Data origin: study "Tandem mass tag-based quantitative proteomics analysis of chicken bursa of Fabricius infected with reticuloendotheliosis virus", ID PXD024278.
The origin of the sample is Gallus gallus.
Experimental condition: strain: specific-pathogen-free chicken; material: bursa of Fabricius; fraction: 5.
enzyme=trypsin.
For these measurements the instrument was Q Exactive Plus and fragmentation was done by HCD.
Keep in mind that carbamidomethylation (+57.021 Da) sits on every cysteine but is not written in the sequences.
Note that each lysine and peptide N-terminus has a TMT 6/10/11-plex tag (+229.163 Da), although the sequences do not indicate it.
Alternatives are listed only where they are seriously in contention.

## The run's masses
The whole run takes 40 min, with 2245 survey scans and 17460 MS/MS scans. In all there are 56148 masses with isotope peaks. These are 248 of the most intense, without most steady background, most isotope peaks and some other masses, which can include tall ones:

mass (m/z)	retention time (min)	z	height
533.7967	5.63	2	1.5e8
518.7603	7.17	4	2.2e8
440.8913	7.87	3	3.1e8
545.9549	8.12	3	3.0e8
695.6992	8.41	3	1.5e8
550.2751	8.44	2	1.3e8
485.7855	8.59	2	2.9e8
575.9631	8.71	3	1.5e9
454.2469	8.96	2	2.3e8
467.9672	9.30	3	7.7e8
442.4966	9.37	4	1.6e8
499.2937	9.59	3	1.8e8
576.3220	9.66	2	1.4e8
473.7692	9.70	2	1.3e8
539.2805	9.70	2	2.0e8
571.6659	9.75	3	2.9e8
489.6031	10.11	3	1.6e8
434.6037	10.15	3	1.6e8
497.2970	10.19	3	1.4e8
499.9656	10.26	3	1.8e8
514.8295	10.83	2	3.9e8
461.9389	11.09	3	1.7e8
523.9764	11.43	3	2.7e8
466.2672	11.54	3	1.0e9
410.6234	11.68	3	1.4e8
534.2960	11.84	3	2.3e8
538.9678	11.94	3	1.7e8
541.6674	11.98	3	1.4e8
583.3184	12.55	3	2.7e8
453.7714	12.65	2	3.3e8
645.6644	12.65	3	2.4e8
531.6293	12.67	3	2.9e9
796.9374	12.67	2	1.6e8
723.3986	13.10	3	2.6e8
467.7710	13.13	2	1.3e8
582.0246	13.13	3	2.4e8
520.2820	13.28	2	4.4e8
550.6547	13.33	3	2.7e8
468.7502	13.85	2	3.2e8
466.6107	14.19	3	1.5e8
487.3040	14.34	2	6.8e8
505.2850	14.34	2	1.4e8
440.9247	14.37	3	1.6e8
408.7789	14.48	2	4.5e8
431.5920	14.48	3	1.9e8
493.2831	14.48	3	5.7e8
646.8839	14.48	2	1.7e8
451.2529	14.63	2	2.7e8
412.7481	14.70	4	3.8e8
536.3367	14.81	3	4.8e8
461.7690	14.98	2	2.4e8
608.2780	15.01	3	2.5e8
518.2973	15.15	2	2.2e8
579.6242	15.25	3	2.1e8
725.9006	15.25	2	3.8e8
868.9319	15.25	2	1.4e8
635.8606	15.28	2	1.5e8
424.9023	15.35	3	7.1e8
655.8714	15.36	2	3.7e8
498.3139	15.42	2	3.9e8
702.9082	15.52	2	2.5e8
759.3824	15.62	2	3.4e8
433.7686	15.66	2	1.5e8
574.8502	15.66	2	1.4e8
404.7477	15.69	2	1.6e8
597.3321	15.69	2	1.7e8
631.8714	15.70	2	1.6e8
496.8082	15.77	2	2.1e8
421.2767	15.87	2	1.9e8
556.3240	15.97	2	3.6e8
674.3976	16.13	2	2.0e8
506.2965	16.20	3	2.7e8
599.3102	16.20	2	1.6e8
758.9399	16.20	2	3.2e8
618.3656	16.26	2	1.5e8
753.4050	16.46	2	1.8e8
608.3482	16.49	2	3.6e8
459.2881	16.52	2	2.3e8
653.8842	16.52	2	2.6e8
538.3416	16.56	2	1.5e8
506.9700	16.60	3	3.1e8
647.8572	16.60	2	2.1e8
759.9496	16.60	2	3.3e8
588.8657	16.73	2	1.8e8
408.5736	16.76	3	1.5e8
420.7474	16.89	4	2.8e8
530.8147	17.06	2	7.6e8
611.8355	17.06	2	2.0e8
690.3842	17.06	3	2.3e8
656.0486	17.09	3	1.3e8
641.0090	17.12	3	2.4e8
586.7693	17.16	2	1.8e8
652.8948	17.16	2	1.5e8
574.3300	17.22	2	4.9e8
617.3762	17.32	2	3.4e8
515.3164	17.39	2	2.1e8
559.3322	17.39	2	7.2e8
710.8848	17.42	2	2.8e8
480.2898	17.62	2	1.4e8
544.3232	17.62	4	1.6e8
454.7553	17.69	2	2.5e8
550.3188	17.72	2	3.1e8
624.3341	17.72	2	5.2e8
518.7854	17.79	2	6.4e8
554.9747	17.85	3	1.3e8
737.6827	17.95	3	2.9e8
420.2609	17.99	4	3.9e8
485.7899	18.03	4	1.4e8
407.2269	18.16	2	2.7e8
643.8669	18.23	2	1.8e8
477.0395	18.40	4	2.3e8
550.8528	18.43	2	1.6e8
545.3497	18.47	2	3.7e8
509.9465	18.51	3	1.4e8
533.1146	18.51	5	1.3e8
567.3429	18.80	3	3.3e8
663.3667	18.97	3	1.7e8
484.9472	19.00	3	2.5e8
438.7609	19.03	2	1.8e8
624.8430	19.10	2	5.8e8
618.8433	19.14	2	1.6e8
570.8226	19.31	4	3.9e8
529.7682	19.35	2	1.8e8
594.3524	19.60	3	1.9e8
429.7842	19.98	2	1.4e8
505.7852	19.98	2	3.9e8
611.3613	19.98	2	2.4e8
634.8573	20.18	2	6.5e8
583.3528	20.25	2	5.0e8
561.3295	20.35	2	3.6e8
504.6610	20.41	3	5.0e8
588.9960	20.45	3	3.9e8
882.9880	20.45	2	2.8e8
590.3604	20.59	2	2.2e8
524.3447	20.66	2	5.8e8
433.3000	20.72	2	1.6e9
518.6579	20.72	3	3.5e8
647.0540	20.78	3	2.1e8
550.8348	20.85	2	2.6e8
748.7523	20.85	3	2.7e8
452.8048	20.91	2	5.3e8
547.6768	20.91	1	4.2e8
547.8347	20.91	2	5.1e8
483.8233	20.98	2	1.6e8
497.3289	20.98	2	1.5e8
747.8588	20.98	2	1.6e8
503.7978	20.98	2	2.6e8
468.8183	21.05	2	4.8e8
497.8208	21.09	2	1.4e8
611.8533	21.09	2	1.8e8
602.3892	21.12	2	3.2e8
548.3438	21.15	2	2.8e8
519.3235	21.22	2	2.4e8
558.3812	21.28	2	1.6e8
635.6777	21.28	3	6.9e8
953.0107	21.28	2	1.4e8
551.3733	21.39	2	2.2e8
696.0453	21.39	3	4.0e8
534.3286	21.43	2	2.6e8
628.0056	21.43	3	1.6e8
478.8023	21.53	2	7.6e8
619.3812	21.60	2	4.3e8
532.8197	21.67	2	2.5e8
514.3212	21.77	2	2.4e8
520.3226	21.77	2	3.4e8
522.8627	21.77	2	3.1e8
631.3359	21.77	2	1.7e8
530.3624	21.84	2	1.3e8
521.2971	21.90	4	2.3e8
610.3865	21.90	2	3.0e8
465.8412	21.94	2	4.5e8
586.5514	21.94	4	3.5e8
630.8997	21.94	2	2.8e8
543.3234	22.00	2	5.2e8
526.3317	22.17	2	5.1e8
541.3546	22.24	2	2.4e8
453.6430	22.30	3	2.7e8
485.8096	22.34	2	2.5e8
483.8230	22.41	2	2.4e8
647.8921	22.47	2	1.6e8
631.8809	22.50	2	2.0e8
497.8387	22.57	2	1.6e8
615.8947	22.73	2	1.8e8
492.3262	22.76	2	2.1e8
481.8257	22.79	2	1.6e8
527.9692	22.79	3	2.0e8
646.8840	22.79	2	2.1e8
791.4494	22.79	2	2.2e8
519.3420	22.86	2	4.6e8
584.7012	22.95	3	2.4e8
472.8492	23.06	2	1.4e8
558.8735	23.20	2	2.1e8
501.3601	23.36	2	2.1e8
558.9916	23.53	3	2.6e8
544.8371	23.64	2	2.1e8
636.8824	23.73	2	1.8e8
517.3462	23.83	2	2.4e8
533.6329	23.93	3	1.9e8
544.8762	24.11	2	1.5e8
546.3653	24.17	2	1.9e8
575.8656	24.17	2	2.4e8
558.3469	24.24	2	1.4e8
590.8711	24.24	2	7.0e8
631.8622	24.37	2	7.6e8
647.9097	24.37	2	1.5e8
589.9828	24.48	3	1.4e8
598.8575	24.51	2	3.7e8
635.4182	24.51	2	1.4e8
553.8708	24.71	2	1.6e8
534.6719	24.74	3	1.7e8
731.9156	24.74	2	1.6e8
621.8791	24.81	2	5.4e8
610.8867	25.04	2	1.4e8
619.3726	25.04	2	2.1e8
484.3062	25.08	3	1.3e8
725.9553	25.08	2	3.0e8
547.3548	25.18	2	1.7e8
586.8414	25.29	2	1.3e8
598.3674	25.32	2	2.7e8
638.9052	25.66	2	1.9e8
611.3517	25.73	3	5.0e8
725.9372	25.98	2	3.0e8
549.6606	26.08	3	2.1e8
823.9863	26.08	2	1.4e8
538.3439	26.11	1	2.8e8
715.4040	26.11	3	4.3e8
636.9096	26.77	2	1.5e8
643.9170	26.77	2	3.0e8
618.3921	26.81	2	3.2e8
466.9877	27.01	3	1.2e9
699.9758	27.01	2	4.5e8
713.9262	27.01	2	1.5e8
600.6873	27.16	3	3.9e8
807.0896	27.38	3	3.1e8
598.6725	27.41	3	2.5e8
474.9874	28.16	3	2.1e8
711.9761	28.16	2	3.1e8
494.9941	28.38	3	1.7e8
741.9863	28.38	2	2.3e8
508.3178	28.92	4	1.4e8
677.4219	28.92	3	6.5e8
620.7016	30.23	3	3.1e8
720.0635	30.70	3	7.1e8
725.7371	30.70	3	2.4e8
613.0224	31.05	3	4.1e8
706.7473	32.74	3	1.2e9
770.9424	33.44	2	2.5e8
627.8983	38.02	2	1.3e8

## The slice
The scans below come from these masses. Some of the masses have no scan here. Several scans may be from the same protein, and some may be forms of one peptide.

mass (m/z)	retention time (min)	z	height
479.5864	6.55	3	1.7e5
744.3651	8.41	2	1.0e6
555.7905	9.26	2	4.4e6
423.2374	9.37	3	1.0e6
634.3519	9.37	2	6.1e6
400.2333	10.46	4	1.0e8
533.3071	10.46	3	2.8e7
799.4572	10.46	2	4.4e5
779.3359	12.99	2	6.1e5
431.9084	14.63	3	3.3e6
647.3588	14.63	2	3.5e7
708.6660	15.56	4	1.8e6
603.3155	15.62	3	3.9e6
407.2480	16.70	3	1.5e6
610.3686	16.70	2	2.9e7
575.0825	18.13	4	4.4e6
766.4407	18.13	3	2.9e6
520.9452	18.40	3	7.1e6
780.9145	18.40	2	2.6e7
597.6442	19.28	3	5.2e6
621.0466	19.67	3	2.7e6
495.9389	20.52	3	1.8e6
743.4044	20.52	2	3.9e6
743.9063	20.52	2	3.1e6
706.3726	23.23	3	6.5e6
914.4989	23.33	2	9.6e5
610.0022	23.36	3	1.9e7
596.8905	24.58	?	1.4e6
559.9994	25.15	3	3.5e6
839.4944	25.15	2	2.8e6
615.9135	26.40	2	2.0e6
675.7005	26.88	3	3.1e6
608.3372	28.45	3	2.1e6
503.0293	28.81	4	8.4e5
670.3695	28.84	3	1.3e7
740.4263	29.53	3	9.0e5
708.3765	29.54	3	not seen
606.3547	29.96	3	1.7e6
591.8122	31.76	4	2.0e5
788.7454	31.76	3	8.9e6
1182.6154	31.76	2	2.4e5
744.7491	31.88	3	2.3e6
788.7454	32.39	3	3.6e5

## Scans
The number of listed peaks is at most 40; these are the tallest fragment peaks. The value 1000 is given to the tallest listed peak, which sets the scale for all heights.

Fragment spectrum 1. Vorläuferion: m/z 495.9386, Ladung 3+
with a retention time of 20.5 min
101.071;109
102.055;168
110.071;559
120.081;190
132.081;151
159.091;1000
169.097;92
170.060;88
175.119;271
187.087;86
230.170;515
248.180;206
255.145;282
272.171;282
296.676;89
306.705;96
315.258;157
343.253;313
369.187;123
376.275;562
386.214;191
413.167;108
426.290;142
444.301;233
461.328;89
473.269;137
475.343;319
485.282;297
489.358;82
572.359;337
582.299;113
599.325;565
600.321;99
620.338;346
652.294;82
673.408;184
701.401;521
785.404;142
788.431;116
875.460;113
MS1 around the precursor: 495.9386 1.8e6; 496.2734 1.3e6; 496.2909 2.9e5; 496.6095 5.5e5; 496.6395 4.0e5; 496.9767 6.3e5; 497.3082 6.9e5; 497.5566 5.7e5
Match: ITQEWNVNPR (confidence 99%)
Protein: FYVE, RhoGEF and PH domain containing 3 (FGD3, A0A1D5NVP9)
Assigned peaks:
- imm Q, 101.071
- imm E, 102.055
- imm W, 159.091
- y1, 175.119
- cleaved tag, 230.170
- y2-17, 255.145
- y2, 272.171
- a1, 315.258
- b1, 343.253
- y3-17, 369.187
- y3, 386.214
- b2-18, 426.290
- b2, 444.301
- y4, 485.282
- b3, 572.359
- y5-17, 582.299
- y5, 599.325
- a4, 673.408
- b4, 701.401
- y6, 785.404

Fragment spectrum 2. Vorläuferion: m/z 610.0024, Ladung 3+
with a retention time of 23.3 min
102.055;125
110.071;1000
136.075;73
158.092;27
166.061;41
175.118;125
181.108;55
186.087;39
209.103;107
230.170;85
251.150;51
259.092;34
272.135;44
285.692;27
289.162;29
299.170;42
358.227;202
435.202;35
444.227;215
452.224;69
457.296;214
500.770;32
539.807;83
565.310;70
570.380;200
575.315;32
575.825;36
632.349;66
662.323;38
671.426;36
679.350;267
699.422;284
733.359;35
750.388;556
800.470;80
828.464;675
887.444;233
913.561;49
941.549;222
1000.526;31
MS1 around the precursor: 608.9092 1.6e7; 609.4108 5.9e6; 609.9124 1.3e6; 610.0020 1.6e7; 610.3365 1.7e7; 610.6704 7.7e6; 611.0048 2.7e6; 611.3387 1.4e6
Match: QVLEEIHANLYNR (confidence 99%)
Protein: Bifunctional glutamate/proline--tRNA ligase (EPRS, A0A3Q2TSP8)
Assigned peaks:
- imm E, 102.055
- imm H, 110.071
- imm Y, 136.075
- y1-17, 158.092
- y1, 175.118
- int HA-28, 181.108
- int AN, 186.087
- int HA, 209.103
- cleaved tag, 230.170
- int IH, 251.150
- int EE, 259.092
- y2-17, 272.135
- y2, 289.162
- int ANL, 299.170
- b1, 358.227
- y3-17, 435.202
- y7^2, 444.227
- y3, 452.224
- b2, 457.296
- y8^2, 500.770
- b7^2, 539.807
- y4, 565.310
- b3, 570.380
- b9^2, 632.349
- y5-17, 662.323
- a4, 671.426
- y5, 679.350
- b4, 699.422
- y6-17, 733.359
- y6, 750.388
- a5, 800.470
- b5, 828.464
- y7, 887.444
- b6, 941.549
- y8, 1000.526

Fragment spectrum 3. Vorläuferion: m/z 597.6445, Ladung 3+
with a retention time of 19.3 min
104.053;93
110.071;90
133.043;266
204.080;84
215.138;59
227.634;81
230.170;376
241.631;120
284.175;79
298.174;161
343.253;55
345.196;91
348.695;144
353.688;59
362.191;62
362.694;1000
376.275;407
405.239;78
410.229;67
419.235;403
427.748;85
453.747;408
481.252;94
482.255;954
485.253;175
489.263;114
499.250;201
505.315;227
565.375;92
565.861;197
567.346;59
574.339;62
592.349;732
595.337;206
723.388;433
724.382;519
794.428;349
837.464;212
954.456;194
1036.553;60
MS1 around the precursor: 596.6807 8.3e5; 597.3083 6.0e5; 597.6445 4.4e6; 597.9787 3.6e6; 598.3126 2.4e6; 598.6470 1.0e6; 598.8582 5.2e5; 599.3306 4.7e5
Match: DHIELCAMSEK (confidence 99%)
Protein: DNA helicase (SMARCAD1, A0A8V0XPD1)
Assigned peaks:
- imm M, 104.053
- imm H, 110.071
- imm C(cam), 133.043
- cleaved tag, 230.170
- b2^2, 241.631
- b3^2, 298.174
- b1, 345.196
- b4-18^2, 353.688
- b4^2, 362.694
- y1, 376.275
- b5-18^2, 410.229
- b5^2, 419.235
- b2, 482.255
- b6^2, 499.250
- y2, 505.315
- a3, 567.346
- y3-18, 574.339
- y3, 592.349
- b3, 595.337
- y4, 723.388
- b4, 724.382
- y5, 794.428
- b5, 837.464
- y6, 954.456

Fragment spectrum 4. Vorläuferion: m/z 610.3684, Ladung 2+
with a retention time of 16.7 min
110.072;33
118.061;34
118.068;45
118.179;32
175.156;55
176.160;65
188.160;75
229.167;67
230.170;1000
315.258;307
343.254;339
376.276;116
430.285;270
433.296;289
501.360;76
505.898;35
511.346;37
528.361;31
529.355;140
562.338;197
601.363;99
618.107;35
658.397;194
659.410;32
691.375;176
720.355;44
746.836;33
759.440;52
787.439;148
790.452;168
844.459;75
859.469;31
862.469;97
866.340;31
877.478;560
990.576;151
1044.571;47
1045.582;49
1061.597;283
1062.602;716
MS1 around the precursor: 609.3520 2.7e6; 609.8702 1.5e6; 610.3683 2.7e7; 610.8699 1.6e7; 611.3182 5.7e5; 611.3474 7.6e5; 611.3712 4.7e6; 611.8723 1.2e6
Match: ISVEEGK (confidence 99%)
Protein: Bifunctional glutamate/proline--tRNA ligase (EPRS, A0A3Q2TSP8)
Assigned peaks:
- cleaved tag, 230.170
- a1, 315.258
- b1, 343.254
- y1, 376.276
- b2, 430.285
- y2, 433.296
- a3, 501.360
- b3-18, 511.346
- b3, 529.355
- y3, 562.338
- precursor-18^2, 601.363
- b4, 658.397
- y4, 691.375
- a5, 759.440
- b5, 787.439
- y5, 790.452
- b6, 844.459
- y6-18, 859.469
- y6, 877.478

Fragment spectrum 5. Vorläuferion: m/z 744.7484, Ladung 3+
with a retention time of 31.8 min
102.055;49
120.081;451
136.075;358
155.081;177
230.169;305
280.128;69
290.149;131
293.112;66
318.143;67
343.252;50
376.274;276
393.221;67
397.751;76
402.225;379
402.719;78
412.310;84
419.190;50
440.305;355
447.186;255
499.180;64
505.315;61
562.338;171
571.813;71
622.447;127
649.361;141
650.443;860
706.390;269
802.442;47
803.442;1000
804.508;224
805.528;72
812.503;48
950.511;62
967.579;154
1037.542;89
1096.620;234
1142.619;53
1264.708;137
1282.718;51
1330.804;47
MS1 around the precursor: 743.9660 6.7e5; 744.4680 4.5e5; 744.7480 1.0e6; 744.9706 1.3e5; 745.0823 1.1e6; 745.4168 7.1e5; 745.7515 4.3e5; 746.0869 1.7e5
Match: PIPLPGYEVSFPGSGEK (confidence 99%)
Protein: FYVE, RhoGEF and PH domain containing 3 (FGD3, A0A1D5NVP9)
Assigned peaks:
- imm E, 102.055
- imm F, 120.081
- imm Y, 136.075
- int PG, 155.081
- cleaved tag, 230.169
- int YE, 293.112
- int PGY, 318.143
- y1, 376.274
- y6-18^2, 393.221
- y6^2, 402.225
- a2, 412.310
- b2, 440.305
- int PGYE, 447.186
- y2, 505.315
- y3, 562.338
- a4, 622.447
- b4, 650.443
- y5, 706.390
- y6, 803.442
- b6, 804.508
- y7, 950.511
- b7, 967.579
- y8, 1037.542
- b8, 1096.620
- b10-18, 1264.708
- b10, 1282.718

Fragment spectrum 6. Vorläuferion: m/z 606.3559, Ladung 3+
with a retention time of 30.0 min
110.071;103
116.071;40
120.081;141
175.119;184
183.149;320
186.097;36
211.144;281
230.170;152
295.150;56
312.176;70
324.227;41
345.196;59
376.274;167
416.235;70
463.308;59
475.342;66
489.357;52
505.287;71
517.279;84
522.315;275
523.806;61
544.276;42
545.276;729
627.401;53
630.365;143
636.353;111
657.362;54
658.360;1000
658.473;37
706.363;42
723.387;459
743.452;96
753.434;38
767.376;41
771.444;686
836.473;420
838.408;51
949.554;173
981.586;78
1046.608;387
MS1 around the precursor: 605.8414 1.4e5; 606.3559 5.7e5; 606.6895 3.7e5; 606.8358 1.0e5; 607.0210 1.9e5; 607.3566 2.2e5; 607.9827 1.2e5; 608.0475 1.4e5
Match: DAELLPLISNPLHR (confidence 99%)
Protein: Stabilin 1 (STAB1, A0A8V1AH50)
Assigned peaks:
- imm H, 110.071
- y1, 175.119
- int LP-28, 183.149
- int LP, 211.144
- cleaved tag, 230.170
- y2-17, 295.150
- y2, 312.176
- int LLP, 324.227
- b1, 345.196
- b2, 416.235
- y4-17, 505.287
- a3, 517.279
- y4, 522.315
- y9^2, 523.806
- b3, 545.276
- a4, 630.365
- y5, 636.353
- b4, 658.360
- y6-17, 706.363
- y6, 723.387
- a5, 743.452
- b5-18, 753.434
- b5, 771.444
- y7, 836.473
- y8, 949.554
- b7, 981.586
- y9, 1046.608

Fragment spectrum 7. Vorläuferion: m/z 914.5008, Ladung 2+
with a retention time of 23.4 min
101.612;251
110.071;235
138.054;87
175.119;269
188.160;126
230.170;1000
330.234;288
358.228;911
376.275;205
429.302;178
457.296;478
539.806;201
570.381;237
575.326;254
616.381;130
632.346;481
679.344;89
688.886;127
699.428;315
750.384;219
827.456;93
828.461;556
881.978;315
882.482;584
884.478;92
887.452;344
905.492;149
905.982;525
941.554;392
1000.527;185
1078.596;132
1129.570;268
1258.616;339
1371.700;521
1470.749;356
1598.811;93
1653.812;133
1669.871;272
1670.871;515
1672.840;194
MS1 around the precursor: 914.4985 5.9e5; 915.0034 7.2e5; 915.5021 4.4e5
Same neutral mass as scan 2, in a different charge state and at about the same time. The peaks in common include scan 2's b6, b7^2, b9^2, y1, y5, y6, y7 and y8.
Match: QVLEEIHANLYNR (confidence 99%)
Protein: Bifunctional glutamate/proline--tRNA ligase (EPRS, A0A3Q2TSP8)
Assigned peaks:
- imm H, 110.071
- y1, 175.119
- cleaved tag, 230.170
- a1, 330.234
- b1, 358.228
- a2, 429.302
- b2, 457.296
- b7^2, 539.806
- b3, 570.381
- b8^2, 575.326
- b9^2, 632.346
- y5, 679.344
- b10^2, 688.886
- b4, 699.428
- y6, 750.384
- b12^2, 827.456
- b5, 828.461
- y7, 887.452
- precursor-18^2, 905.492
- precursor-17^2, 905.982
- b6, 941.554
- y8, 1000.527
- b7, 1078.596
- y9, 1129.570
- y10, 1258.616
- y11, 1371.700
- y12, 1470.749

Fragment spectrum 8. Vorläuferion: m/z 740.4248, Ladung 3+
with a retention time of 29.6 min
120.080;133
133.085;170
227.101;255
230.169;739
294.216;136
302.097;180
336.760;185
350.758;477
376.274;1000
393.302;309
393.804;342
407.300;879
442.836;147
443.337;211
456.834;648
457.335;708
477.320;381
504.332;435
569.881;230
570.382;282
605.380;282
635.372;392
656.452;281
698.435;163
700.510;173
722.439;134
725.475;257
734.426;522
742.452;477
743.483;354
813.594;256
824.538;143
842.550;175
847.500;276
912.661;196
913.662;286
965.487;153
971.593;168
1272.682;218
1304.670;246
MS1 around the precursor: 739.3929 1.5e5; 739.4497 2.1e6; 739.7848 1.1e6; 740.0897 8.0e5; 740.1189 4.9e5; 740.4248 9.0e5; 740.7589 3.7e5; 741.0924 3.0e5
Match: VLTLSVEDGEVIEQTK via the M+1 peak (confidence 99%)
Protein: ER membrane protein complex subunit 1 (EMC1, Q5ZL00)
Assigned peaks:
- cleaved tag, 230.169
- int EDG, 302.097
- y1, 376.274
- y2, 477.320
- y3, 605.380
- b4, 656.452
- b5-18, 725.475
- y4, 734.426
- b5, 743.483
- b6-18, 824.538
- b6, 842.550
- y5, 847.500
- b7, 971.593
- b10, 1272.682

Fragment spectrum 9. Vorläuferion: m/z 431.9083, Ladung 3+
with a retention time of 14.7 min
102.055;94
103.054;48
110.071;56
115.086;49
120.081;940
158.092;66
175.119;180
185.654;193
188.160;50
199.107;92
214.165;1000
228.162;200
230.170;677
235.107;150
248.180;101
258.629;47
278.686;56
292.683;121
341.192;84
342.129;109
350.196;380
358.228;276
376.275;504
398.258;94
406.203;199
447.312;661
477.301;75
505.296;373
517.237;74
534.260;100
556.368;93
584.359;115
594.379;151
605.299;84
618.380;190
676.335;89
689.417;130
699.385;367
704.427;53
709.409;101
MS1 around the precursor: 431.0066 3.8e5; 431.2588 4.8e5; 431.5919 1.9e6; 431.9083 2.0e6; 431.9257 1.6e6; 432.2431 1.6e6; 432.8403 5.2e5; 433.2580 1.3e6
Match: QFIAAQGSSR (confidence 99%)
Protein: Bifunctional glutamate/proline--tRNA ligase (EPRS, A0A3Q2TSP8)
Assigned peaks:
- imm F, 120.081
- y1-17, 158.092
- y1, 175.119
- cleaved tag, 230.170
- y5-18^2, 258.629
- b1, 358.228
- y4, 406.203
- a2, 477.301
- b2, 505.296
- y5-17, 517.237
- y5, 534.260
- y6, 605.299
- b3, 618.380
- y7, 676.335
- b4, 689.417

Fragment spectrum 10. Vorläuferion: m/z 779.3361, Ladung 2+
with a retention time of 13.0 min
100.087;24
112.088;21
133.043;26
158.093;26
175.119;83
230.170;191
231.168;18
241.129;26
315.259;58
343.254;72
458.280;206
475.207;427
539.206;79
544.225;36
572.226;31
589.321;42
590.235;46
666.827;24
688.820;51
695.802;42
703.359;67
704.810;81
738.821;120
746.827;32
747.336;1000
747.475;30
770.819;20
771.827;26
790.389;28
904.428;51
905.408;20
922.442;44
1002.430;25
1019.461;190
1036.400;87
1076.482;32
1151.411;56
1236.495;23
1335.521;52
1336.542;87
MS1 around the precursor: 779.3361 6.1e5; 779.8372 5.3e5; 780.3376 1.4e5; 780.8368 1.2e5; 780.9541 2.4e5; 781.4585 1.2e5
Match: IDMNSNN[Deamidated]GCM[Oxidation]R (confidence 98%)
Protein: Bifunctional glutamate/proline--tRNA ligase (EPRS, A0A3Q2TSP8)
Assigned peaks:
- imm R-17, 112.088
- imm C(cam), 133.043
- y1-17, 158.093
- y1, 175.119
- cleaved tag, 230.170
- a1, 315.259
- b1, 343.254
- b2, 458.280
- y4-64, 475.207
- y4, 539.206
- b3, 589.321
- y5-64, 590.235
- b4, 703.359
- precursor-64^2, 747.336
- precursor-17^2, 770.819
- b5, 790.389
- b6, 904.428
- b7-17, 1002.430
- b7, 1019.461
- b8, 1076.482
- y10-64, 1151.411
- b9, 1236.495

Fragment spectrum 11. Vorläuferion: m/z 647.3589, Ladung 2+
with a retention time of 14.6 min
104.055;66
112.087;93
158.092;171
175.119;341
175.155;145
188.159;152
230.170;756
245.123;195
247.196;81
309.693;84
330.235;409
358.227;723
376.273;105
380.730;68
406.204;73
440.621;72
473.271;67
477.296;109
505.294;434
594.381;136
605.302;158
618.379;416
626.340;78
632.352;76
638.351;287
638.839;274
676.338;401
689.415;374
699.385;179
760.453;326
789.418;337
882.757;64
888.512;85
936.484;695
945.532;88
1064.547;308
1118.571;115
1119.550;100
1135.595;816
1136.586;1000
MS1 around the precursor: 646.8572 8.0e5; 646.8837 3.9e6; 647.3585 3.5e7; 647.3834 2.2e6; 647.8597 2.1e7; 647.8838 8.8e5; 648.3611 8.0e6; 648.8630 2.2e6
Same neutral mass as scan 9, in a different charge state and at about the same time. The peaks in common include that scan's b1, b2, b3, b4, y1, y4, y6 and y7.
Match: QFIAAQGSSR (confidence 99%)
Protein: Bifunctional glutamate/proline--tRNA ligase (EPRS, A0A3Q2TSP8)
Assigned peaks:
- imm R-17, 112.087
- y1-17, 158.092
- y1, 175.119
- cleaved tag, 230.170
- y2-17, 245.123
- a1, 330.235
- b1, 358.227
- y4, 406.204
- a2, 477.296
- b2, 505.294
- y6, 605.302
- b3, 618.379
- precursor-18^2, 638.351
- precursor-17^2, 638.839
- y7, 676.338
- b4, 689.415
- b5, 760.453
- y8, 789.418
- b6, 888.512
- y9, 936.484
- b7, 945.532

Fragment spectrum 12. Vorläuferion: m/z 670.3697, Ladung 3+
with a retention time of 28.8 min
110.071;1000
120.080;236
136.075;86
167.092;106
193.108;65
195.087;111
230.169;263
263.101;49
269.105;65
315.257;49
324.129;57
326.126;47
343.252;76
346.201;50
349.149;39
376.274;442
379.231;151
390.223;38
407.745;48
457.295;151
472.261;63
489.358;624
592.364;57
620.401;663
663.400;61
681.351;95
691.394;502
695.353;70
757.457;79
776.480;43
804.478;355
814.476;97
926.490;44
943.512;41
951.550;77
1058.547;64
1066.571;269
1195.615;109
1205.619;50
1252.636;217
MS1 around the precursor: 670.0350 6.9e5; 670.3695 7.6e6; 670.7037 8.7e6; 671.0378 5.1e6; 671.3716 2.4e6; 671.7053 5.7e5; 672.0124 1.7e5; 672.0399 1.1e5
Match: LNYAIFDEGHMLK (confidence 99%)
Protein: DNA helicase (SMARCAD1, A0A8V0XPD1)
Assigned peaks:
- imm H, 110.071
- imm F, 120.080
- imm Y, 136.075
- int GH-28, 167.092
- int GH, 195.087
- cleaved tag, 230.169
- int FD, 263.101
- int HM, 269.105
- a1, 315.257
- int EGH, 324.129
- int GHM, 326.126
- b1, 343.252
- int NYA, 349.149
- y1, 376.274
- y4^2, 379.231
- y5^2, 407.745
- b2, 457.295
- y6^2, 472.261
- y2, 489.358
- a3, 592.364
- y3, 620.401
- a4, 663.400
- b4, 691.394
- b10^2, 695.353
- y4, 757.457
- a5, 776.480
- b5, 804.478
- y5, 814.476
- y6-17, 926.490
- y6, 943.512
- b6, 951.550
- y7, 1058.547
- b7, 1066.571
- b8, 1195.615
- y8, 1205.619
- b9, 1252.636

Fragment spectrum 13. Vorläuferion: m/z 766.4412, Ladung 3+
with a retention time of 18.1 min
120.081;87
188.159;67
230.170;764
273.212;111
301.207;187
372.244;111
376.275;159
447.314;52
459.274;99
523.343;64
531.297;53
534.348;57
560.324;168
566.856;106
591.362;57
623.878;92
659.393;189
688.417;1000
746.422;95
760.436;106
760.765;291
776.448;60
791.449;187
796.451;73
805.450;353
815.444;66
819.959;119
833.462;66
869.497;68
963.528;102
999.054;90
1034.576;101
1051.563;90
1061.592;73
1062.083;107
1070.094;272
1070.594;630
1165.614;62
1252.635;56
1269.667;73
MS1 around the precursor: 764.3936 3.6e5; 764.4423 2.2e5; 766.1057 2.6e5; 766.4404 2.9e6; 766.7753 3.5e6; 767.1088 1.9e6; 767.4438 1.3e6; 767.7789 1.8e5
Match: AASTVSSFANSKPGSAK (confidence 99%)
Protein: Cullin-4B (CUL4B, A0A8V0YLW8)
Assigned peaks:
- imm F, 120.081
- cleaved tag, 230.170
- a1, 273.212
- b1, 301.207
- b2, 372.244
- y1, 376.275
- y2, 447.314
- b3, 459.274
- y6^2, 523.343
- y3, 534.348
- b4, 560.324
- y7^2, 566.856
- y4, 591.362
- y8^2, 623.878
- b5, 659.393
- y5, 688.417
- b6, 746.422
- precursor-18^3, 760.436
- precursor-17^3, 760.765
- y11^2, 776.448
- b12-18^2, 796.451
- b12^2, 805.450
- b7-18, 815.444
- y12^2, 819.959
- b7, 833.462
- y13^2, 869.497
- y15^2, 963.528
- y16^2, 999.054
- b9, 1051.563
- b10, 1165.614
- b11, 1252.635

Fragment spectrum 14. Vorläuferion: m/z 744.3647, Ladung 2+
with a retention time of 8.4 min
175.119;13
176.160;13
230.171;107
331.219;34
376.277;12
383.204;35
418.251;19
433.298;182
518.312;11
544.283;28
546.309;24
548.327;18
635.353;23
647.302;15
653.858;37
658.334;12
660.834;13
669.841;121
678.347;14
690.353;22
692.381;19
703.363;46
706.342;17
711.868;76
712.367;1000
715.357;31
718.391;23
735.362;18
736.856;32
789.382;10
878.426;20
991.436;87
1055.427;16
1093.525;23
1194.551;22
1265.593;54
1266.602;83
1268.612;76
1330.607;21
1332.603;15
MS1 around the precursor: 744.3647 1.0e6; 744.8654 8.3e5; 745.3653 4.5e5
Match: TSQCM[Oxidation]SDGK (confidence 99%)
Protein: Beta-2-glycoprotein 1 (APOH, A0A8V1AKW2)
Assigned peaks:
- cleaved tag, 230.171
- b1, 331.219
- y1, 376.277
- b2, 418.251
- y2, 433.298
- a3, 518.312
- b3, 546.309
- y3, 548.327
- y4, 635.353
- a4, 678.347
- b4, 706.342
- precursor-64^2, 712.367
- y5-64, 718.391
- precursor-18^2, 735.362
- b5-64, 789.382
- y6-64, 878.426
- b7-64, 991.436
- b7, 1055.427

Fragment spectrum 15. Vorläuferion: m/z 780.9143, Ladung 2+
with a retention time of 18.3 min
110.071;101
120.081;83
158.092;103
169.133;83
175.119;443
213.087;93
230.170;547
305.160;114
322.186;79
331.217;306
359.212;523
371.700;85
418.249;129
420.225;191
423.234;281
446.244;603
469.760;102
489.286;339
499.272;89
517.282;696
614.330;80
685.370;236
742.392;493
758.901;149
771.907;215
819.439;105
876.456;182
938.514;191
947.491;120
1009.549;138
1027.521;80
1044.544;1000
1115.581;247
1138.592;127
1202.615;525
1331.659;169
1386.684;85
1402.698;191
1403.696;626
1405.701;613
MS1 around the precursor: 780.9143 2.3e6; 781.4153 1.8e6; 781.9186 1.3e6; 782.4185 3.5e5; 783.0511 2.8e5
Match: ESAPAGPVAETFR (confidence 99%)
Protein: Hydroxysteroid dehydrogenase-like protein 2 (HSDL2, A0A8V0XTZ1)
Assigned peaks:
- imm F, 120.081
- y1-17, 158.092
- y1, 175.119
- cleaved tag, 230.170
- y2-17, 305.160
- y2, 322.186
- a1, 331.217
- b1, 359.212
- a2, 418.249
- y3, 423.234
- b2, 446.244
- a3, 489.286
- b3-18, 499.272
- b3, 517.282
- b4, 614.330
- b5, 685.370
- b6, 742.392
- precursor-18^2, 771.907
- y7, 819.439
- y8, 876.456
- b8, 938.514
- y9, 947.491
- b9, 1009.549
- y10-17, 1027.521
- y10, 1044.544
- y11, 1115.581
- b10, 1138.592
- y12, 1202.615

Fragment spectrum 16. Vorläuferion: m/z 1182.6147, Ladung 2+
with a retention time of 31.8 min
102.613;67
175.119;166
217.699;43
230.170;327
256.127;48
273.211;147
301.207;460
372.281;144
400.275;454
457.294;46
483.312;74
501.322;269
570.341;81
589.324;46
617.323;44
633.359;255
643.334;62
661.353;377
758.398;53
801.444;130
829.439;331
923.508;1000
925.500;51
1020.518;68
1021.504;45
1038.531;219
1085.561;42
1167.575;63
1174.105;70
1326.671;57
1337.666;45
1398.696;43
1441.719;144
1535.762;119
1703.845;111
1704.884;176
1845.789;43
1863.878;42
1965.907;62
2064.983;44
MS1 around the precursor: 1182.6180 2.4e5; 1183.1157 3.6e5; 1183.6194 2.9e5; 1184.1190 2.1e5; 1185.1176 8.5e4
Match: AVTCPAPTGIEN[Deamidated]GFLNFAVR (confidence 99%)
Protein: Beta-2-glycoprotein 1 (APOH, A0A8V1AKW2)
Assigned peaks:
- y1, 175.119
- cleaved tag, 230.170
- int PTG, 256.127
- a1, 273.211
- b1, 301.207
- a2, 372.281
- b2, 400.275
- b3-18, 483.312
- b3, 501.322
- a4, 633.359
- b4-18, 643.334
- b4, 661.353
- b5, 758.398
- a6, 801.444
- b6, 829.439
- y8, 923.508
- y9-17, 1021.504
- y9, 1038.531
- y10, 1167.575
- precursor-17^2, 1174.105
- b11, 1326.671
- y12, 1337.666
- b12, 1441.719
- y14, 1535.762
- y16, 1703.845
- y17, 1863.878

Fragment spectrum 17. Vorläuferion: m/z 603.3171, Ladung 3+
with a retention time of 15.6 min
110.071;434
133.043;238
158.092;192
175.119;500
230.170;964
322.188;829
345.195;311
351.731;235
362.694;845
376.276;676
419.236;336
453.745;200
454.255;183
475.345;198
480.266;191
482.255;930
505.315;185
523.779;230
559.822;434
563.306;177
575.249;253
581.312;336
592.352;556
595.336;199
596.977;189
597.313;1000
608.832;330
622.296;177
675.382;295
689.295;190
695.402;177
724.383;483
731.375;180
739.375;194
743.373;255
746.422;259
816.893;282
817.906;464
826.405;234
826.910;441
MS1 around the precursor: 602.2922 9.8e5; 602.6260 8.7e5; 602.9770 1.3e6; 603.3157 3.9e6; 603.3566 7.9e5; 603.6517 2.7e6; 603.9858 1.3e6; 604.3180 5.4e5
Match: DHIELCAM[Oxidation]SEK via the M+1 peak (confidence 90%)
Protein: DNA helicase (SMARCAD1, A0A8V0XPD1)
Assigned peaks:
- imm H, 110.071
- imm C(cam), 133.043
- cleaved tag, 230.170
- b1, 345.195
- b4^2, 362.694
- y1, 376.276
- b5^2, 419.236
- a2, 454.255
- b2, 482.255
- y2, 505.315
- y3, 592.352
- b3, 595.336
- precursor-18^3, 596.977
- precursor-18^3 iso1, 597.313
- y4-64, 675.382
- b4, 724.383
- y4, 739.375
- y5-64, 746.422

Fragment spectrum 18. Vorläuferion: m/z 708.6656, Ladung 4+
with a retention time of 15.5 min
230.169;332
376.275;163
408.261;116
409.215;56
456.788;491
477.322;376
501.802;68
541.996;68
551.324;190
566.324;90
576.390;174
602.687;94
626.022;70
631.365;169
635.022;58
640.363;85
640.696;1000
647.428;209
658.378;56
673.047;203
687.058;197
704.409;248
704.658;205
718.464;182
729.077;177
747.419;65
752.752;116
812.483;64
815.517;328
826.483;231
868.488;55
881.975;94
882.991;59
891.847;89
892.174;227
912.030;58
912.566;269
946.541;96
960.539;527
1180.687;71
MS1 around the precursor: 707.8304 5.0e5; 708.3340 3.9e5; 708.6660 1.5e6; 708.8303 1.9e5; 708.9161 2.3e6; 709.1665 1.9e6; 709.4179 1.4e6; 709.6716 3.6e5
Match: EKTGQEYKPGNPPAAVTK (confidence 99%)
Protein: Bifunctional glutamate/proline--tRNA ligase (EPRS, A0A3Q2TSP8)
Assigned peaks:
- cleaved tag, 230.169
- y1, 376.275
- y6^2, 408.261
- y7^2, 456.788
- y2, 477.322
- b5^2, 501.802
- b8^3, 551.324
- b6^2, 566.324
- y3, 576.390
- b10^3, 602.687
- b11^3, 640.696
- y4, 647.428
- b12^3, 673.047
- precursor-17^4, 704.409
- precursor-17^4 iso1, 704.658
- y5, 718.464
- b14^3, 729.077
- int EYKP, 747.419
- b15^3, 752.752
- y6, 815.517
- b8^2, 826.483
- y7, 912.566
- b11^2, 960.539
- y10, 1180.687

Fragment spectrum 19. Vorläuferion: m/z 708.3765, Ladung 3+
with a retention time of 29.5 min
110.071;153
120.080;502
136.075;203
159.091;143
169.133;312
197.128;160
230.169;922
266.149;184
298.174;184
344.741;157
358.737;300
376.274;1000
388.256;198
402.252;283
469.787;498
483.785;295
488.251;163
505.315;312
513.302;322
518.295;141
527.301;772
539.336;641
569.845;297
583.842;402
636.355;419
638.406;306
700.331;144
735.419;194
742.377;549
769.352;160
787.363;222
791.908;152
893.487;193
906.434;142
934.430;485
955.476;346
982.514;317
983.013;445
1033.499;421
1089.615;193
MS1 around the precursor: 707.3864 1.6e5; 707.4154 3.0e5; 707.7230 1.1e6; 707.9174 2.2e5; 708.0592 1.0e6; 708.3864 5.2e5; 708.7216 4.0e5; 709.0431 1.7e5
Match: EEPDSFVPVSAVMEK via the M+1 peak (confidence 99%)
Protein: TUB like protein 3 (A0A8V0ZUG4)
Assigned peaks:
- imm F, 120.080
- cleaved tag, 230.169
- y1, 376.274
- b2, 488.251
- y2, 505.315
- y3, 636.355
- b4, 700.331
- y4, 735.419
- b5-18, 769.352
- b5, 787.363
- y6, 893.487
- a6, 906.434
- b6, 934.430
- b7, 1033.499
- y8, 1089.615

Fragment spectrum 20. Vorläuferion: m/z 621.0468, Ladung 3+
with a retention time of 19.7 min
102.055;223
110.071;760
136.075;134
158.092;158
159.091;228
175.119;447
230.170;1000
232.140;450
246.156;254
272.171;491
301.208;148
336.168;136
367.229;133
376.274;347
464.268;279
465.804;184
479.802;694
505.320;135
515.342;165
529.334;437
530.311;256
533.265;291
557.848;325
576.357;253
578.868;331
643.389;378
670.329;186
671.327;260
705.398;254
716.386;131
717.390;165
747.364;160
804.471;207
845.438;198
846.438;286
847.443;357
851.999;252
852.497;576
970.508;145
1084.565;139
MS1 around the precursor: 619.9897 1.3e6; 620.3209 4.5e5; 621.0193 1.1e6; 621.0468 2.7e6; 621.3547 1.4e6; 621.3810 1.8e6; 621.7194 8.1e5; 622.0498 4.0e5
Match: EKLEVVEAEK (confidence 99%)
Protein: Neurabin-1 (PPP1R19L, A0A8V0ZMJ8)
Assigned peaks:
- imm E, 102.055
- cleaved tag, 230.170
- y1, 376.274
- b4^2, 479.802
- y2, 505.320
- b5^2, 529.334
- y3, 576.357
- b6^2, 578.868
- b7^2, 643.389
- y4, 705.398
- y5, 804.471

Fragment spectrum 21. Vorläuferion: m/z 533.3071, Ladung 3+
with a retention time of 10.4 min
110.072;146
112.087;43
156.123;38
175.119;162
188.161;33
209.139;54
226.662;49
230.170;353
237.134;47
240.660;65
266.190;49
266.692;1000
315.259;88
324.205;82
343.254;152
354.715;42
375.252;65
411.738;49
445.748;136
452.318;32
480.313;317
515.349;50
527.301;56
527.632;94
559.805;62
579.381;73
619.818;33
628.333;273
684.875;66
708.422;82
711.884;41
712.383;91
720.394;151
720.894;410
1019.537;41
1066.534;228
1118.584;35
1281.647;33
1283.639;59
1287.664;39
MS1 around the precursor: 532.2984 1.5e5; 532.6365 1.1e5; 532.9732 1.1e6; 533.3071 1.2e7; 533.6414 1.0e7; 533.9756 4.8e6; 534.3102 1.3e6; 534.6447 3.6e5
Match: LHVENEDKR (confidence 99%)
Protein: Coatomer subunit delta (ARCN1, Q5ZL57)
Assigned peaks:
- imm H, 110.072
- imm R-17, 112.087
- y1, 175.119
- int HV-28, 209.139
- cleaved tag, 230.170
- int HV, 237.134
- b2^2, 240.660
- y2^2, 266.692
- a1, 315.259
- y3^2, 324.205
- b1, 343.254
- b4^2, 354.715
- b5^2, 411.738
- y5^2, 445.748
- a2, 452.318
- b2, 480.313
- y2-17, 515.349
- precursor-18^3, 527.301
- precursor-17^3, 527.632
- y7^2, 559.805
- b3, 579.381
- y8-17^2, 619.818
- y8^2, 628.333
- b4, 708.422
- y6, 1019.537
- b7, 1066.534

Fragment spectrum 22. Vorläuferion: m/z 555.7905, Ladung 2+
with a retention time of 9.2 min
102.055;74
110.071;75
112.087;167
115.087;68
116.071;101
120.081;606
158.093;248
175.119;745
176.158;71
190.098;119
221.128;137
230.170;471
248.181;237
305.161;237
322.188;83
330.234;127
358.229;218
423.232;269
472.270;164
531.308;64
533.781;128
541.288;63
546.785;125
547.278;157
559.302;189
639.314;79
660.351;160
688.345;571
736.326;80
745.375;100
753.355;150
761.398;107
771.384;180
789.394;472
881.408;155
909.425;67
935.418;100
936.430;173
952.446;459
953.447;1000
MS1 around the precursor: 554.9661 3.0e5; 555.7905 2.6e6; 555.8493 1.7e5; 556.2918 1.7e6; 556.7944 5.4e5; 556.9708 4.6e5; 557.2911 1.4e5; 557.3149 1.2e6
Match: QNSETFR (confidence 99%)
Protein: FYVE, RhoGEF and PH domain containing 3 (FGD3, A0A1D5NVP9)
Assigned peaks:
- imm E, 102.055
- imm R-17, 112.087
- imm F, 120.081
- y1-17, 158.093
- y1, 175.119
- cleaved tag, 230.170
- y2-17, 305.161
- y2, 322.188
- a1, 330.234
- b1, 358.229
- y3, 423.232
- b2, 472.270
- a3, 531.308
- b3-18, 541.288
- precursor-18^2, 546.785
- precursor-17^2, 547.278
- b3, 559.302
- y5, 639.314
- a4, 660.351
- b4, 688.345
- y6-17, 736.326
- y6, 753.355
- a5, 761.398
- b5-18, 771.384
- b5, 789.394

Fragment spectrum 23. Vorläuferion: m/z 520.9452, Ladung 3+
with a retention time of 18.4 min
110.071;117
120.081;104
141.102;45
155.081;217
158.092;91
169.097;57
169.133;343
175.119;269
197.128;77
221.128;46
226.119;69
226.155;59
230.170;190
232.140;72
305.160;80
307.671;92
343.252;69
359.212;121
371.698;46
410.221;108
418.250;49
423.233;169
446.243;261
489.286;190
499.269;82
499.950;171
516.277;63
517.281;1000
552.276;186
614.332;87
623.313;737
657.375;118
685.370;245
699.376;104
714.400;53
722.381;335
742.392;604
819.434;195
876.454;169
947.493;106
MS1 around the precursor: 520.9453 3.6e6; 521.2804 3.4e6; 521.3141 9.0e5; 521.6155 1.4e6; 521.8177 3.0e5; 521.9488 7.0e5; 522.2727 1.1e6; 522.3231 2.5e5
The same neutral mass as scan 15, in a different charge state and at about the same time. Shared peaks include that scan's b4, b5, b6, y1, y3, y7, y8 and y9.
Match: ESAPAGPVAETFR (confidence 99%)
Protein: Hydroxysteroid dehydrogenase-like protein 2 (HSDL2, A0A8V0XTZ1)
Assigned peaks:
- imm F, 120.081
- int AP-28, 141.102
- int GP, 155.081
- y1-17, 158.092
- int AP, 169.097
- int PV-28, 169.133
- y1, 175.119
- int PV, 197.128
- int PAG, 226.119
- cleaved tag, 230.170
- y2-17, 305.160
- b1, 359.212
- y7^2, 410.221
- a2, 418.250
- y3, 423.233
- b2, 446.243
- a3, 489.286
- b3-18, 499.269
- b3, 517.281
- y4, 552.276
- b4, 614.332
- y5, 623.313
- a5, 657.375
- b5, 685.370
- a6, 714.400
- y6, 722.381
- b6, 742.392
- y7, 819.434
- y8, 876.454
- y9, 947.493

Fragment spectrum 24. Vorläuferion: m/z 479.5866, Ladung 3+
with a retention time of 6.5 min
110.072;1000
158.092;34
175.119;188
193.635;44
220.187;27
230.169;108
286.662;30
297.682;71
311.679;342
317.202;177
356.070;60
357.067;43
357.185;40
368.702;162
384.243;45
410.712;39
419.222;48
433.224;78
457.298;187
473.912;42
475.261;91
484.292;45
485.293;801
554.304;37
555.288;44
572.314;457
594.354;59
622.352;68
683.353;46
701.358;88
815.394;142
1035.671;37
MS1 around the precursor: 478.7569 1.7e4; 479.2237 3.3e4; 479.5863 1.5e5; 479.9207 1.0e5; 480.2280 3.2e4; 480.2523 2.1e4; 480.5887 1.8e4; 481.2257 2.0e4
Match: SPAHNEPTAQR (confidence 99%)
Protein: ALF transcription elongation factor 2 (A0A8V0YCN8)
Assigned peaks:
- imm H, 110.072
- y1-17, 158.092
- y1, 175.119
- cleaved tag, 230.169
- y5^2, 286.662
- b4^2, 311.679
- b1, 317.202
- y3-17, 357.185
- b5^2, 368.702
- b6^2, 433.224
- a3, 457.298
- precursor-17^3, 473.912
- y4, 475.261
- b3, 485.293
- y5-18, 554.304
- y5-17, 555.288
- y5, 572.314
- a4, 594.354
- b4, 622.352
- y6-18, 683.353
- y6, 701.358
- y7, 815.394

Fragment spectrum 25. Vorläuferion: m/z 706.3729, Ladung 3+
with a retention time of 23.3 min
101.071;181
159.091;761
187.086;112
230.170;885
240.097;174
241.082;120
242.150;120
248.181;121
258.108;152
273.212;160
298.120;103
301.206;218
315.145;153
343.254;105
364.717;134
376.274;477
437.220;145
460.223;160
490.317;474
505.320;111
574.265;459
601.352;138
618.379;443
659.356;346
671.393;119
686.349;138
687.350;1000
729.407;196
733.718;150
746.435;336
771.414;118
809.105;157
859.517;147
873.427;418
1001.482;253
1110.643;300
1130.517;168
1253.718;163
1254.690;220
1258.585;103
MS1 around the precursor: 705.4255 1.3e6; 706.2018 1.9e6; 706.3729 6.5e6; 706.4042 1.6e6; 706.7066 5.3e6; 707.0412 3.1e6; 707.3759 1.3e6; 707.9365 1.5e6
Match: DN[Deamidated]NIWQEQLQQNK (confidence 95%)
Protein: Bifunctional glutamate/proline--tRNA ligase (EPRS, A0A3Q2TSP8)
Assigned peaks:
- imm Q, 101.071
- imm W, 159.091
- cleaved tag, 230.170
- int QE-18, 240.097
- int QL, 242.150
- int QE, 258.108
- int WQ, 315.145
- y1, 376.274
- b2, 460.223
- y2, 490.317
- b3, 574.265
- y3-17, 601.352
- y3, 618.379
- a4, 659.356
- b4, 687.350
- y4-17, 729.407
- y4, 746.435
- y5, 859.517
- b5, 873.427
- b6, 1001.482
- b8, 1258.585

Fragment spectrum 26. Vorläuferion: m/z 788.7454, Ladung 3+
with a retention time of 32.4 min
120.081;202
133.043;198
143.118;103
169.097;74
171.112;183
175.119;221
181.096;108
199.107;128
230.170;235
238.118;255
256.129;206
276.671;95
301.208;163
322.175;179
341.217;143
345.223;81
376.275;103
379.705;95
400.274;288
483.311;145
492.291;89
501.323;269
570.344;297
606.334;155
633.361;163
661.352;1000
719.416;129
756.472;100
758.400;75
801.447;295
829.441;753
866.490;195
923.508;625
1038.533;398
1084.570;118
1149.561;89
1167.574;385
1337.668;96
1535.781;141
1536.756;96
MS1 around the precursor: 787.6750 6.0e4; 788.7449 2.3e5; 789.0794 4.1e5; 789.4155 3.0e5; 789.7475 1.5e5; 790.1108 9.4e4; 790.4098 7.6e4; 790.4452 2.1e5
The same neutral mass as scan 16, in a different charge state. The peaks in common include scan 16's b5, b6, y1, y8, y9, y10, y12 and y14.
Match: AVTCPAPTGIEN[Deamidated]GFLNFAVR (confidence 99%)
Protein: Beta-2-glycoprotein 1 (APOH, A0A8V1AKW2)
Assigned peaks:
- imm F, 120.081
- imm C(cam), 133.043
- int GI-28, 143.118
- int PA, 169.097
- int GI, 171.112
- y1, 175.119
- int PT-18, 181.096
- int PT, 199.107
- cleaved tag, 230.170
- int PTG-18, 238.118
- int PTG, 256.129
- b1, 301.208
- y3, 345.223
- b2, 400.274
- b3-18, 483.311
- y4, 492.291
- b3, 501.323
- y5, 606.334
- a4, 633.361
- b4, 661.352
- y6, 719.416
- b5, 758.400
- a6, 801.447
- b6, 829.441
- y7, 866.490
- y8, 923.508
- y9, 1038.533
- b9, 1084.570
- y10-18, 1149.561
- y10, 1167.574
- y12, 1337.668
- y14, 1535.781

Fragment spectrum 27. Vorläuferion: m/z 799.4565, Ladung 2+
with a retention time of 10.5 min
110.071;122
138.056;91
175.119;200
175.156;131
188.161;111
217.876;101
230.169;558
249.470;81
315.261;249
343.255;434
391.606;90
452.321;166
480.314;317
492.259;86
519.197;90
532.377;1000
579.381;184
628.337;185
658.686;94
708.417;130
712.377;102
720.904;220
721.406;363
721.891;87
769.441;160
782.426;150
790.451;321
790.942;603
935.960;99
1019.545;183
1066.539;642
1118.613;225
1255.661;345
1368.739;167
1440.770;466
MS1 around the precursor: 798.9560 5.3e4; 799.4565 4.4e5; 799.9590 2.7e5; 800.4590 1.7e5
Same neutral mass as scan 21, at another charge and at about the same time. Recurring here: scan 21's b1, b2, b3, b7, y1 and y8^2.
Match: LHVENEDKR (confidence 99%)
Protein: Coatomer subunit delta (ARCN1, Q5ZL57)
Assigned peaks:
- imm H, 110.071
- y1, 175.119
- cleaved tag, 230.169
- a1, 315.261
- b1, 343.255
- a2, 452.321
- b2, 480.314
- y2, 532.377
- b3, 579.381
- y8^2, 628.337
- precursor-18^2, 790.451
- precursor-17^2, 790.942
- b7, 1066.539
- y7, 1118.613
- y8, 1255.661

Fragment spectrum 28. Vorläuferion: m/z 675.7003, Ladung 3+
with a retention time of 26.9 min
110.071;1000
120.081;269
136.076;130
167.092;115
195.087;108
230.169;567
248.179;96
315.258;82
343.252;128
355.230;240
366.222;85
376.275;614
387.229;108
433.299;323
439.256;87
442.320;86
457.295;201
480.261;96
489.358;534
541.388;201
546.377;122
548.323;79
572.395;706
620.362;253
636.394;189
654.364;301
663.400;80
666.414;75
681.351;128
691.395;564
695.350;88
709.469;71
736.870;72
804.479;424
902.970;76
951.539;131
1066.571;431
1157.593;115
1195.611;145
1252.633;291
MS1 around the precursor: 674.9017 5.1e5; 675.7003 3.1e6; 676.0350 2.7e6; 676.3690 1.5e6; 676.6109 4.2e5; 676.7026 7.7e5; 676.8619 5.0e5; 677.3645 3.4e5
Relative to scan 12, the neutral mass is about 15.99 Da heavier. Shared peaks include that scan's b5, b6, b7, b8, b9, b10^2, y1 and y2. Shifted by that mass, divided by the ion's charge: scan 12's y3 to 636.394, y4^2 to 387.229, y6^2 to 480.261.
Match: LNYAIFDEGHM[Oxidation]LK (confidence 99%)
Protein: DNA helicase (SMARCAD1, A0A8V0XPD1)
Assigned peaks:
- imm H, 110.071
- imm F, 120.081
- imm Y, 136.076
- int GH-28, 167.092
- int GH, 195.087
- cleaved tag, 230.169
- a1, 315.258
- b1, 343.252
- y4-64^2, 355.230
- y1, 376.275
- y4^2, 387.229
- b2, 457.295
- y6^2, 480.261
- y2, 489.358
- y3-64, 572.395
- b3, 620.362
- y3, 636.394
- precursor-64^3, 654.364
- a4, 663.400
- b4, 691.395
- b10^2, 695.350
- b5, 804.479
- b6, 951.539
- b7, 1066.571
- b8, 1195.611
- b9, 1252.633

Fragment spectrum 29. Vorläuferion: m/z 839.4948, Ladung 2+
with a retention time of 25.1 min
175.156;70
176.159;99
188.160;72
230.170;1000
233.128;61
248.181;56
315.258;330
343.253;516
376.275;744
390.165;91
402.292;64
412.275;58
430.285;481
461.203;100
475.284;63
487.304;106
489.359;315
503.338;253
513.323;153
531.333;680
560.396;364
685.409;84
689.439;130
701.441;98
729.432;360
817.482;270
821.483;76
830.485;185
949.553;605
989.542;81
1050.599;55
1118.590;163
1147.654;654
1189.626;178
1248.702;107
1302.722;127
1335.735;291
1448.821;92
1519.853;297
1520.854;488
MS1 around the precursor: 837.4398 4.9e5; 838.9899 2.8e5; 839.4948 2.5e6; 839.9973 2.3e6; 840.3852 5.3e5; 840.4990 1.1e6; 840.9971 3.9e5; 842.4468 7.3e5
Match: LSTPTPYEAIK (confidence 99%)
Protein: glyceraldehyde-3-phosphate dehydrogenase (phosphorylating) (LOC107051217, A0A8V0X2I8)
Assigned peaks:
- cleaved tag, 230.170
- a1, 315.258
- b1, 343.253
- y1, 376.275
- int PYE, 390.165
- a2, 402.292
- b2-18, 412.275
- b2, 430.285
- int PYEA, 461.203
- y6^2, 475.284
- y2, 489.359
- a3, 503.338
- b3-18, 513.323
- b3, 531.333
- y3, 560.396
- y4, 689.439
- a5, 701.441
- b5, 729.432
- precursor-18^2, 830.485
- y6, 949.553
- b7, 989.542
- y7, 1050.599
- b8, 1118.590
- y8, 1147.654
- b9, 1189.626
- y9, 1248.702
- b10, 1302.722
- y10, 1335.735

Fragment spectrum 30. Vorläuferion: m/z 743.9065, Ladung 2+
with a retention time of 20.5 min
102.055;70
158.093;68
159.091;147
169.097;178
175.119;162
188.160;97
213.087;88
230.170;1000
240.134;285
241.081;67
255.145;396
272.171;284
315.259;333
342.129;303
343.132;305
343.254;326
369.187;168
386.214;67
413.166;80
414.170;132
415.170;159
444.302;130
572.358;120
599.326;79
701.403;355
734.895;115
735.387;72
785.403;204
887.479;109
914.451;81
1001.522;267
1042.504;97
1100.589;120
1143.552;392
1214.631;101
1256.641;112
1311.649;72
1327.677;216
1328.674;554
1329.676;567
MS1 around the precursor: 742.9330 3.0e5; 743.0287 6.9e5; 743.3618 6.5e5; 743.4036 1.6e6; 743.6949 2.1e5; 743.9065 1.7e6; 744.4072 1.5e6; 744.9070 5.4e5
Match: ITQEWNVNPR via the M+1 peak (confidence 99%)
Protein: FYVE, RhoGEF and PH domain containing 3 (FGD3, A0A1D5NVP9)
Assigned peaks:
- imm E, 102.055
- y1-17, 158.093
- imm W, 159.091
- y1, 175.119
- cleaved tag, 230.170
- y2-17, 255.145
- y2, 272.171
- a1, 315.259
- b1, 343.254
- y3-17, 369.187
- y3, 386.214
- b2, 444.302
- b3, 572.358
- y5, 599.326
- b4, 701.403
- precursor-17^2, 734.895
- y6, 785.403
- b5, 887.479
- y7, 914.451
- b6, 1001.522
- y8, 1042.504
- b7, 1100.589
- y9, 1143.552
- b8, 1214.631

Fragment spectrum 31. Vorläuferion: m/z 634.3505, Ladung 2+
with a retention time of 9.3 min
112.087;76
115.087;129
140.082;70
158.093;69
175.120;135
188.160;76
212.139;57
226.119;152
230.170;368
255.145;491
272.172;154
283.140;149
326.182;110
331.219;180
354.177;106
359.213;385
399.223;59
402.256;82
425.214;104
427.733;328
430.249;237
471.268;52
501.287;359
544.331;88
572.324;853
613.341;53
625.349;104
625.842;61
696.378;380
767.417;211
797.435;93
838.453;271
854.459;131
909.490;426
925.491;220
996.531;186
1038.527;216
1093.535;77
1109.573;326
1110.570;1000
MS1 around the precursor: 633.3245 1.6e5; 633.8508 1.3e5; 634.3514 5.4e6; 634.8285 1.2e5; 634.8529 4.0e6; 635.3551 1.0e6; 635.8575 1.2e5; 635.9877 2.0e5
Match: EAAAPQGAAPR (confidence 99%)
Protein: Protein transport protein Sec24B (RCJMB04_2p15, Q5ZM67)
Assigned peaks:
- imm R-17, 112.087
- y1-17, 158.093
- y1, 175.120
- int PQ, 226.119
- cleaved tag, 230.170
- y2-17, 255.145
- y2, 272.172
- int PQG, 283.140
- y3-17, 326.182
- a1, 331.219
- int APQG, 354.177
- b1, 359.213
- a2, 402.256
- int PQGAA, 425.214
- b2, 430.249
- y5, 471.268
- b3, 501.287
- a4, 544.331
- b4, 572.324
- precursor-18^2, 625.349
- precursor-17^2, 625.842
- y7, 696.378
- y8, 767.417
- b6, 797.435
- y9, 838.453
- b7, 854.459
- y10, 909.490
- b8, 925.491
- b9, 996.531

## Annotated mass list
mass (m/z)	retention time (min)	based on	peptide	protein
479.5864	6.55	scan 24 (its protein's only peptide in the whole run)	SPAHNEPTAQR	ALF transcription elongation factor 2 (A0A8V0YCN8) (rests on one peptide)
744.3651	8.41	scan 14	TSQCM[Oxidation]SDGK	APOH
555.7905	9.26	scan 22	QNSETFR	FGD3
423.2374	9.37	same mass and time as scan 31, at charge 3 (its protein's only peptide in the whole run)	EAAAPQGAAPR	Protein transport protein Sec24B (Q5ZM67) (rests on one peptide)
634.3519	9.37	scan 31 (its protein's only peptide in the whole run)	EAAAPQGAAPR	Protein transport protein Sec24B (Q5ZM67) (rests on one peptide)
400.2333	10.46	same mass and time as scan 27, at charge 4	LHVENEDKR	ARCN1
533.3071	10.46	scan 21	LHVENEDKR	ARCN1
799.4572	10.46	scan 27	LHVENEDKR	ARCN1
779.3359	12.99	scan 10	IDMNSNN[Deamidated]GCM[Oxidation]R	EPRS
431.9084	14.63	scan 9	QFIAAQGSSR	EPRS
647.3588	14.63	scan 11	QFIAAQGSSR	EPRS
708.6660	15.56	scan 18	EKTGQEYKPGNPPAAVTK	EPRS
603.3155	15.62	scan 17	DHIELCAM[Oxidation]SEK via the M+1 peak	SMARCAD1
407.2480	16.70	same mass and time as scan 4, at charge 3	ISVEEGK	EPRS
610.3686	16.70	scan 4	ISVEEGK	EPRS
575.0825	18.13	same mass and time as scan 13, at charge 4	AASTVSSFANSKPGSAK	CUL4B
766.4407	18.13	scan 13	AASTVSSFANSKPGSAK	CUL4B
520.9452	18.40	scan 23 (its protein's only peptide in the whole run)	ESAPAGPVAETFR	HSDL2 (rests on one peptide)
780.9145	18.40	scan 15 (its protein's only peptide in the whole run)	ESAPAGPVAETFR	HSDL2 (rests on one peptide)
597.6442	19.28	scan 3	DHIELCAMSEK	SMARCAD1
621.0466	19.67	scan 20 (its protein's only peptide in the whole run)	EKLEVVEAEK	PPP1R19L (rests on one peptide)
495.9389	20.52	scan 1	ITQEWNVNPR	FGD3
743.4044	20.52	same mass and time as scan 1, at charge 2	ITQEWNVNPR	FGD3
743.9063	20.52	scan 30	ITQEWNVNPR via the M+1 peak	FGD3
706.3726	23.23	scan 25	DN[Deamidated]NIWQEQLQQNK	EPRS
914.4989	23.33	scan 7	QVLEEIHANLYNR	EPRS
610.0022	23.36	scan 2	QVLEEIHANLYNR	EPRS
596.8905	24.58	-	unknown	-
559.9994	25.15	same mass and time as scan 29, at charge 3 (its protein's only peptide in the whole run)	LSTPTPYEAIK	glyceraldehyde-3-phosphate dehydrogenase (phosphorylating) (A0A8V0X2I8) (rests on one peptide)
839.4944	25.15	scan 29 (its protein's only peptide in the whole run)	LSTPTPYEAIK	glyceraldehyde-3-phosphate dehydrogenase (phosphorylating) (A0A8V0X2I8) (rests on one peptide)
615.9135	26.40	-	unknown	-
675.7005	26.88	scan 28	LNYAIFDEGHM[Oxidation]LK	SMARCAD1
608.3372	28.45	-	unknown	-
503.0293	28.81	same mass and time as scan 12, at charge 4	LNYAIFDEGHMLK	SMARCAD1
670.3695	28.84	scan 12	LNYAIFDEGHMLK	SMARCAD1
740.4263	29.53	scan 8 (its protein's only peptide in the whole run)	VLTLSVEDGEVIEQTK via the M+1 peak	EMC1 (rests on one peptide)
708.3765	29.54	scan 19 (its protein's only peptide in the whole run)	EEPDSFVPVSAVMEK via the M+1 peak	TUB like protein 3 (A0A8V0ZUG4) (rests on one peptide)
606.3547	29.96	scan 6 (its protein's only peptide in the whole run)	DAELLPLISNPLHR	STAB1 (rests on one peptide)
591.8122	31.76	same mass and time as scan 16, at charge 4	AVTCPAPTGIEN[Deamidated]GFLNFAVR	APOH
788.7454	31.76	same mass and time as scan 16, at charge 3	AVTCPAPTGIEN[Deamidated]GFLNFAVR	APOH
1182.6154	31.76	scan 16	AVTCPAPTGIEN[Deamidated]GFLNFAVR	APOH
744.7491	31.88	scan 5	PIPLPGYEVSFPGSGEK	FGD3
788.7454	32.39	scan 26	AVTCPAPTGIEN[Deamidated]GFLNFAVR	APOH

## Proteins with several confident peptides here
- Scans 1, 5, 22 and 30: 3 peptides of FYVE, RhoGEF and PH domain containing 3 (FGD3, A0A1D5NVP9). These scans cover residues 434-443, 684-690 and 873-889 of its 940 residues.
- Scans 2, 4, 7, 9, 10, 11, 18 and 25: 6 peptides of Bifunctional glutamate/proline--tRNA ligase (EPRS, A0A3Q2TSP8). These scans cover residues 30-36, 130-142, 342-352, 473-482, 804-821 and 1580-1592 of its 1689 residues.
- Scans 3, 12, 17 and 28: 2 peptides of DNA helicase (SMARCAD1, A0A8V0XPD1). These scans cover residues 623-635 and 737-747 of its 1027 residues.
- Scans 14, 16 and 26: 2 peptides of Beta-2-glycoprotein 1 (APOH, A0A8V1AKW2). These scans cover residues 145-153 and 226-245 of its 411 residues.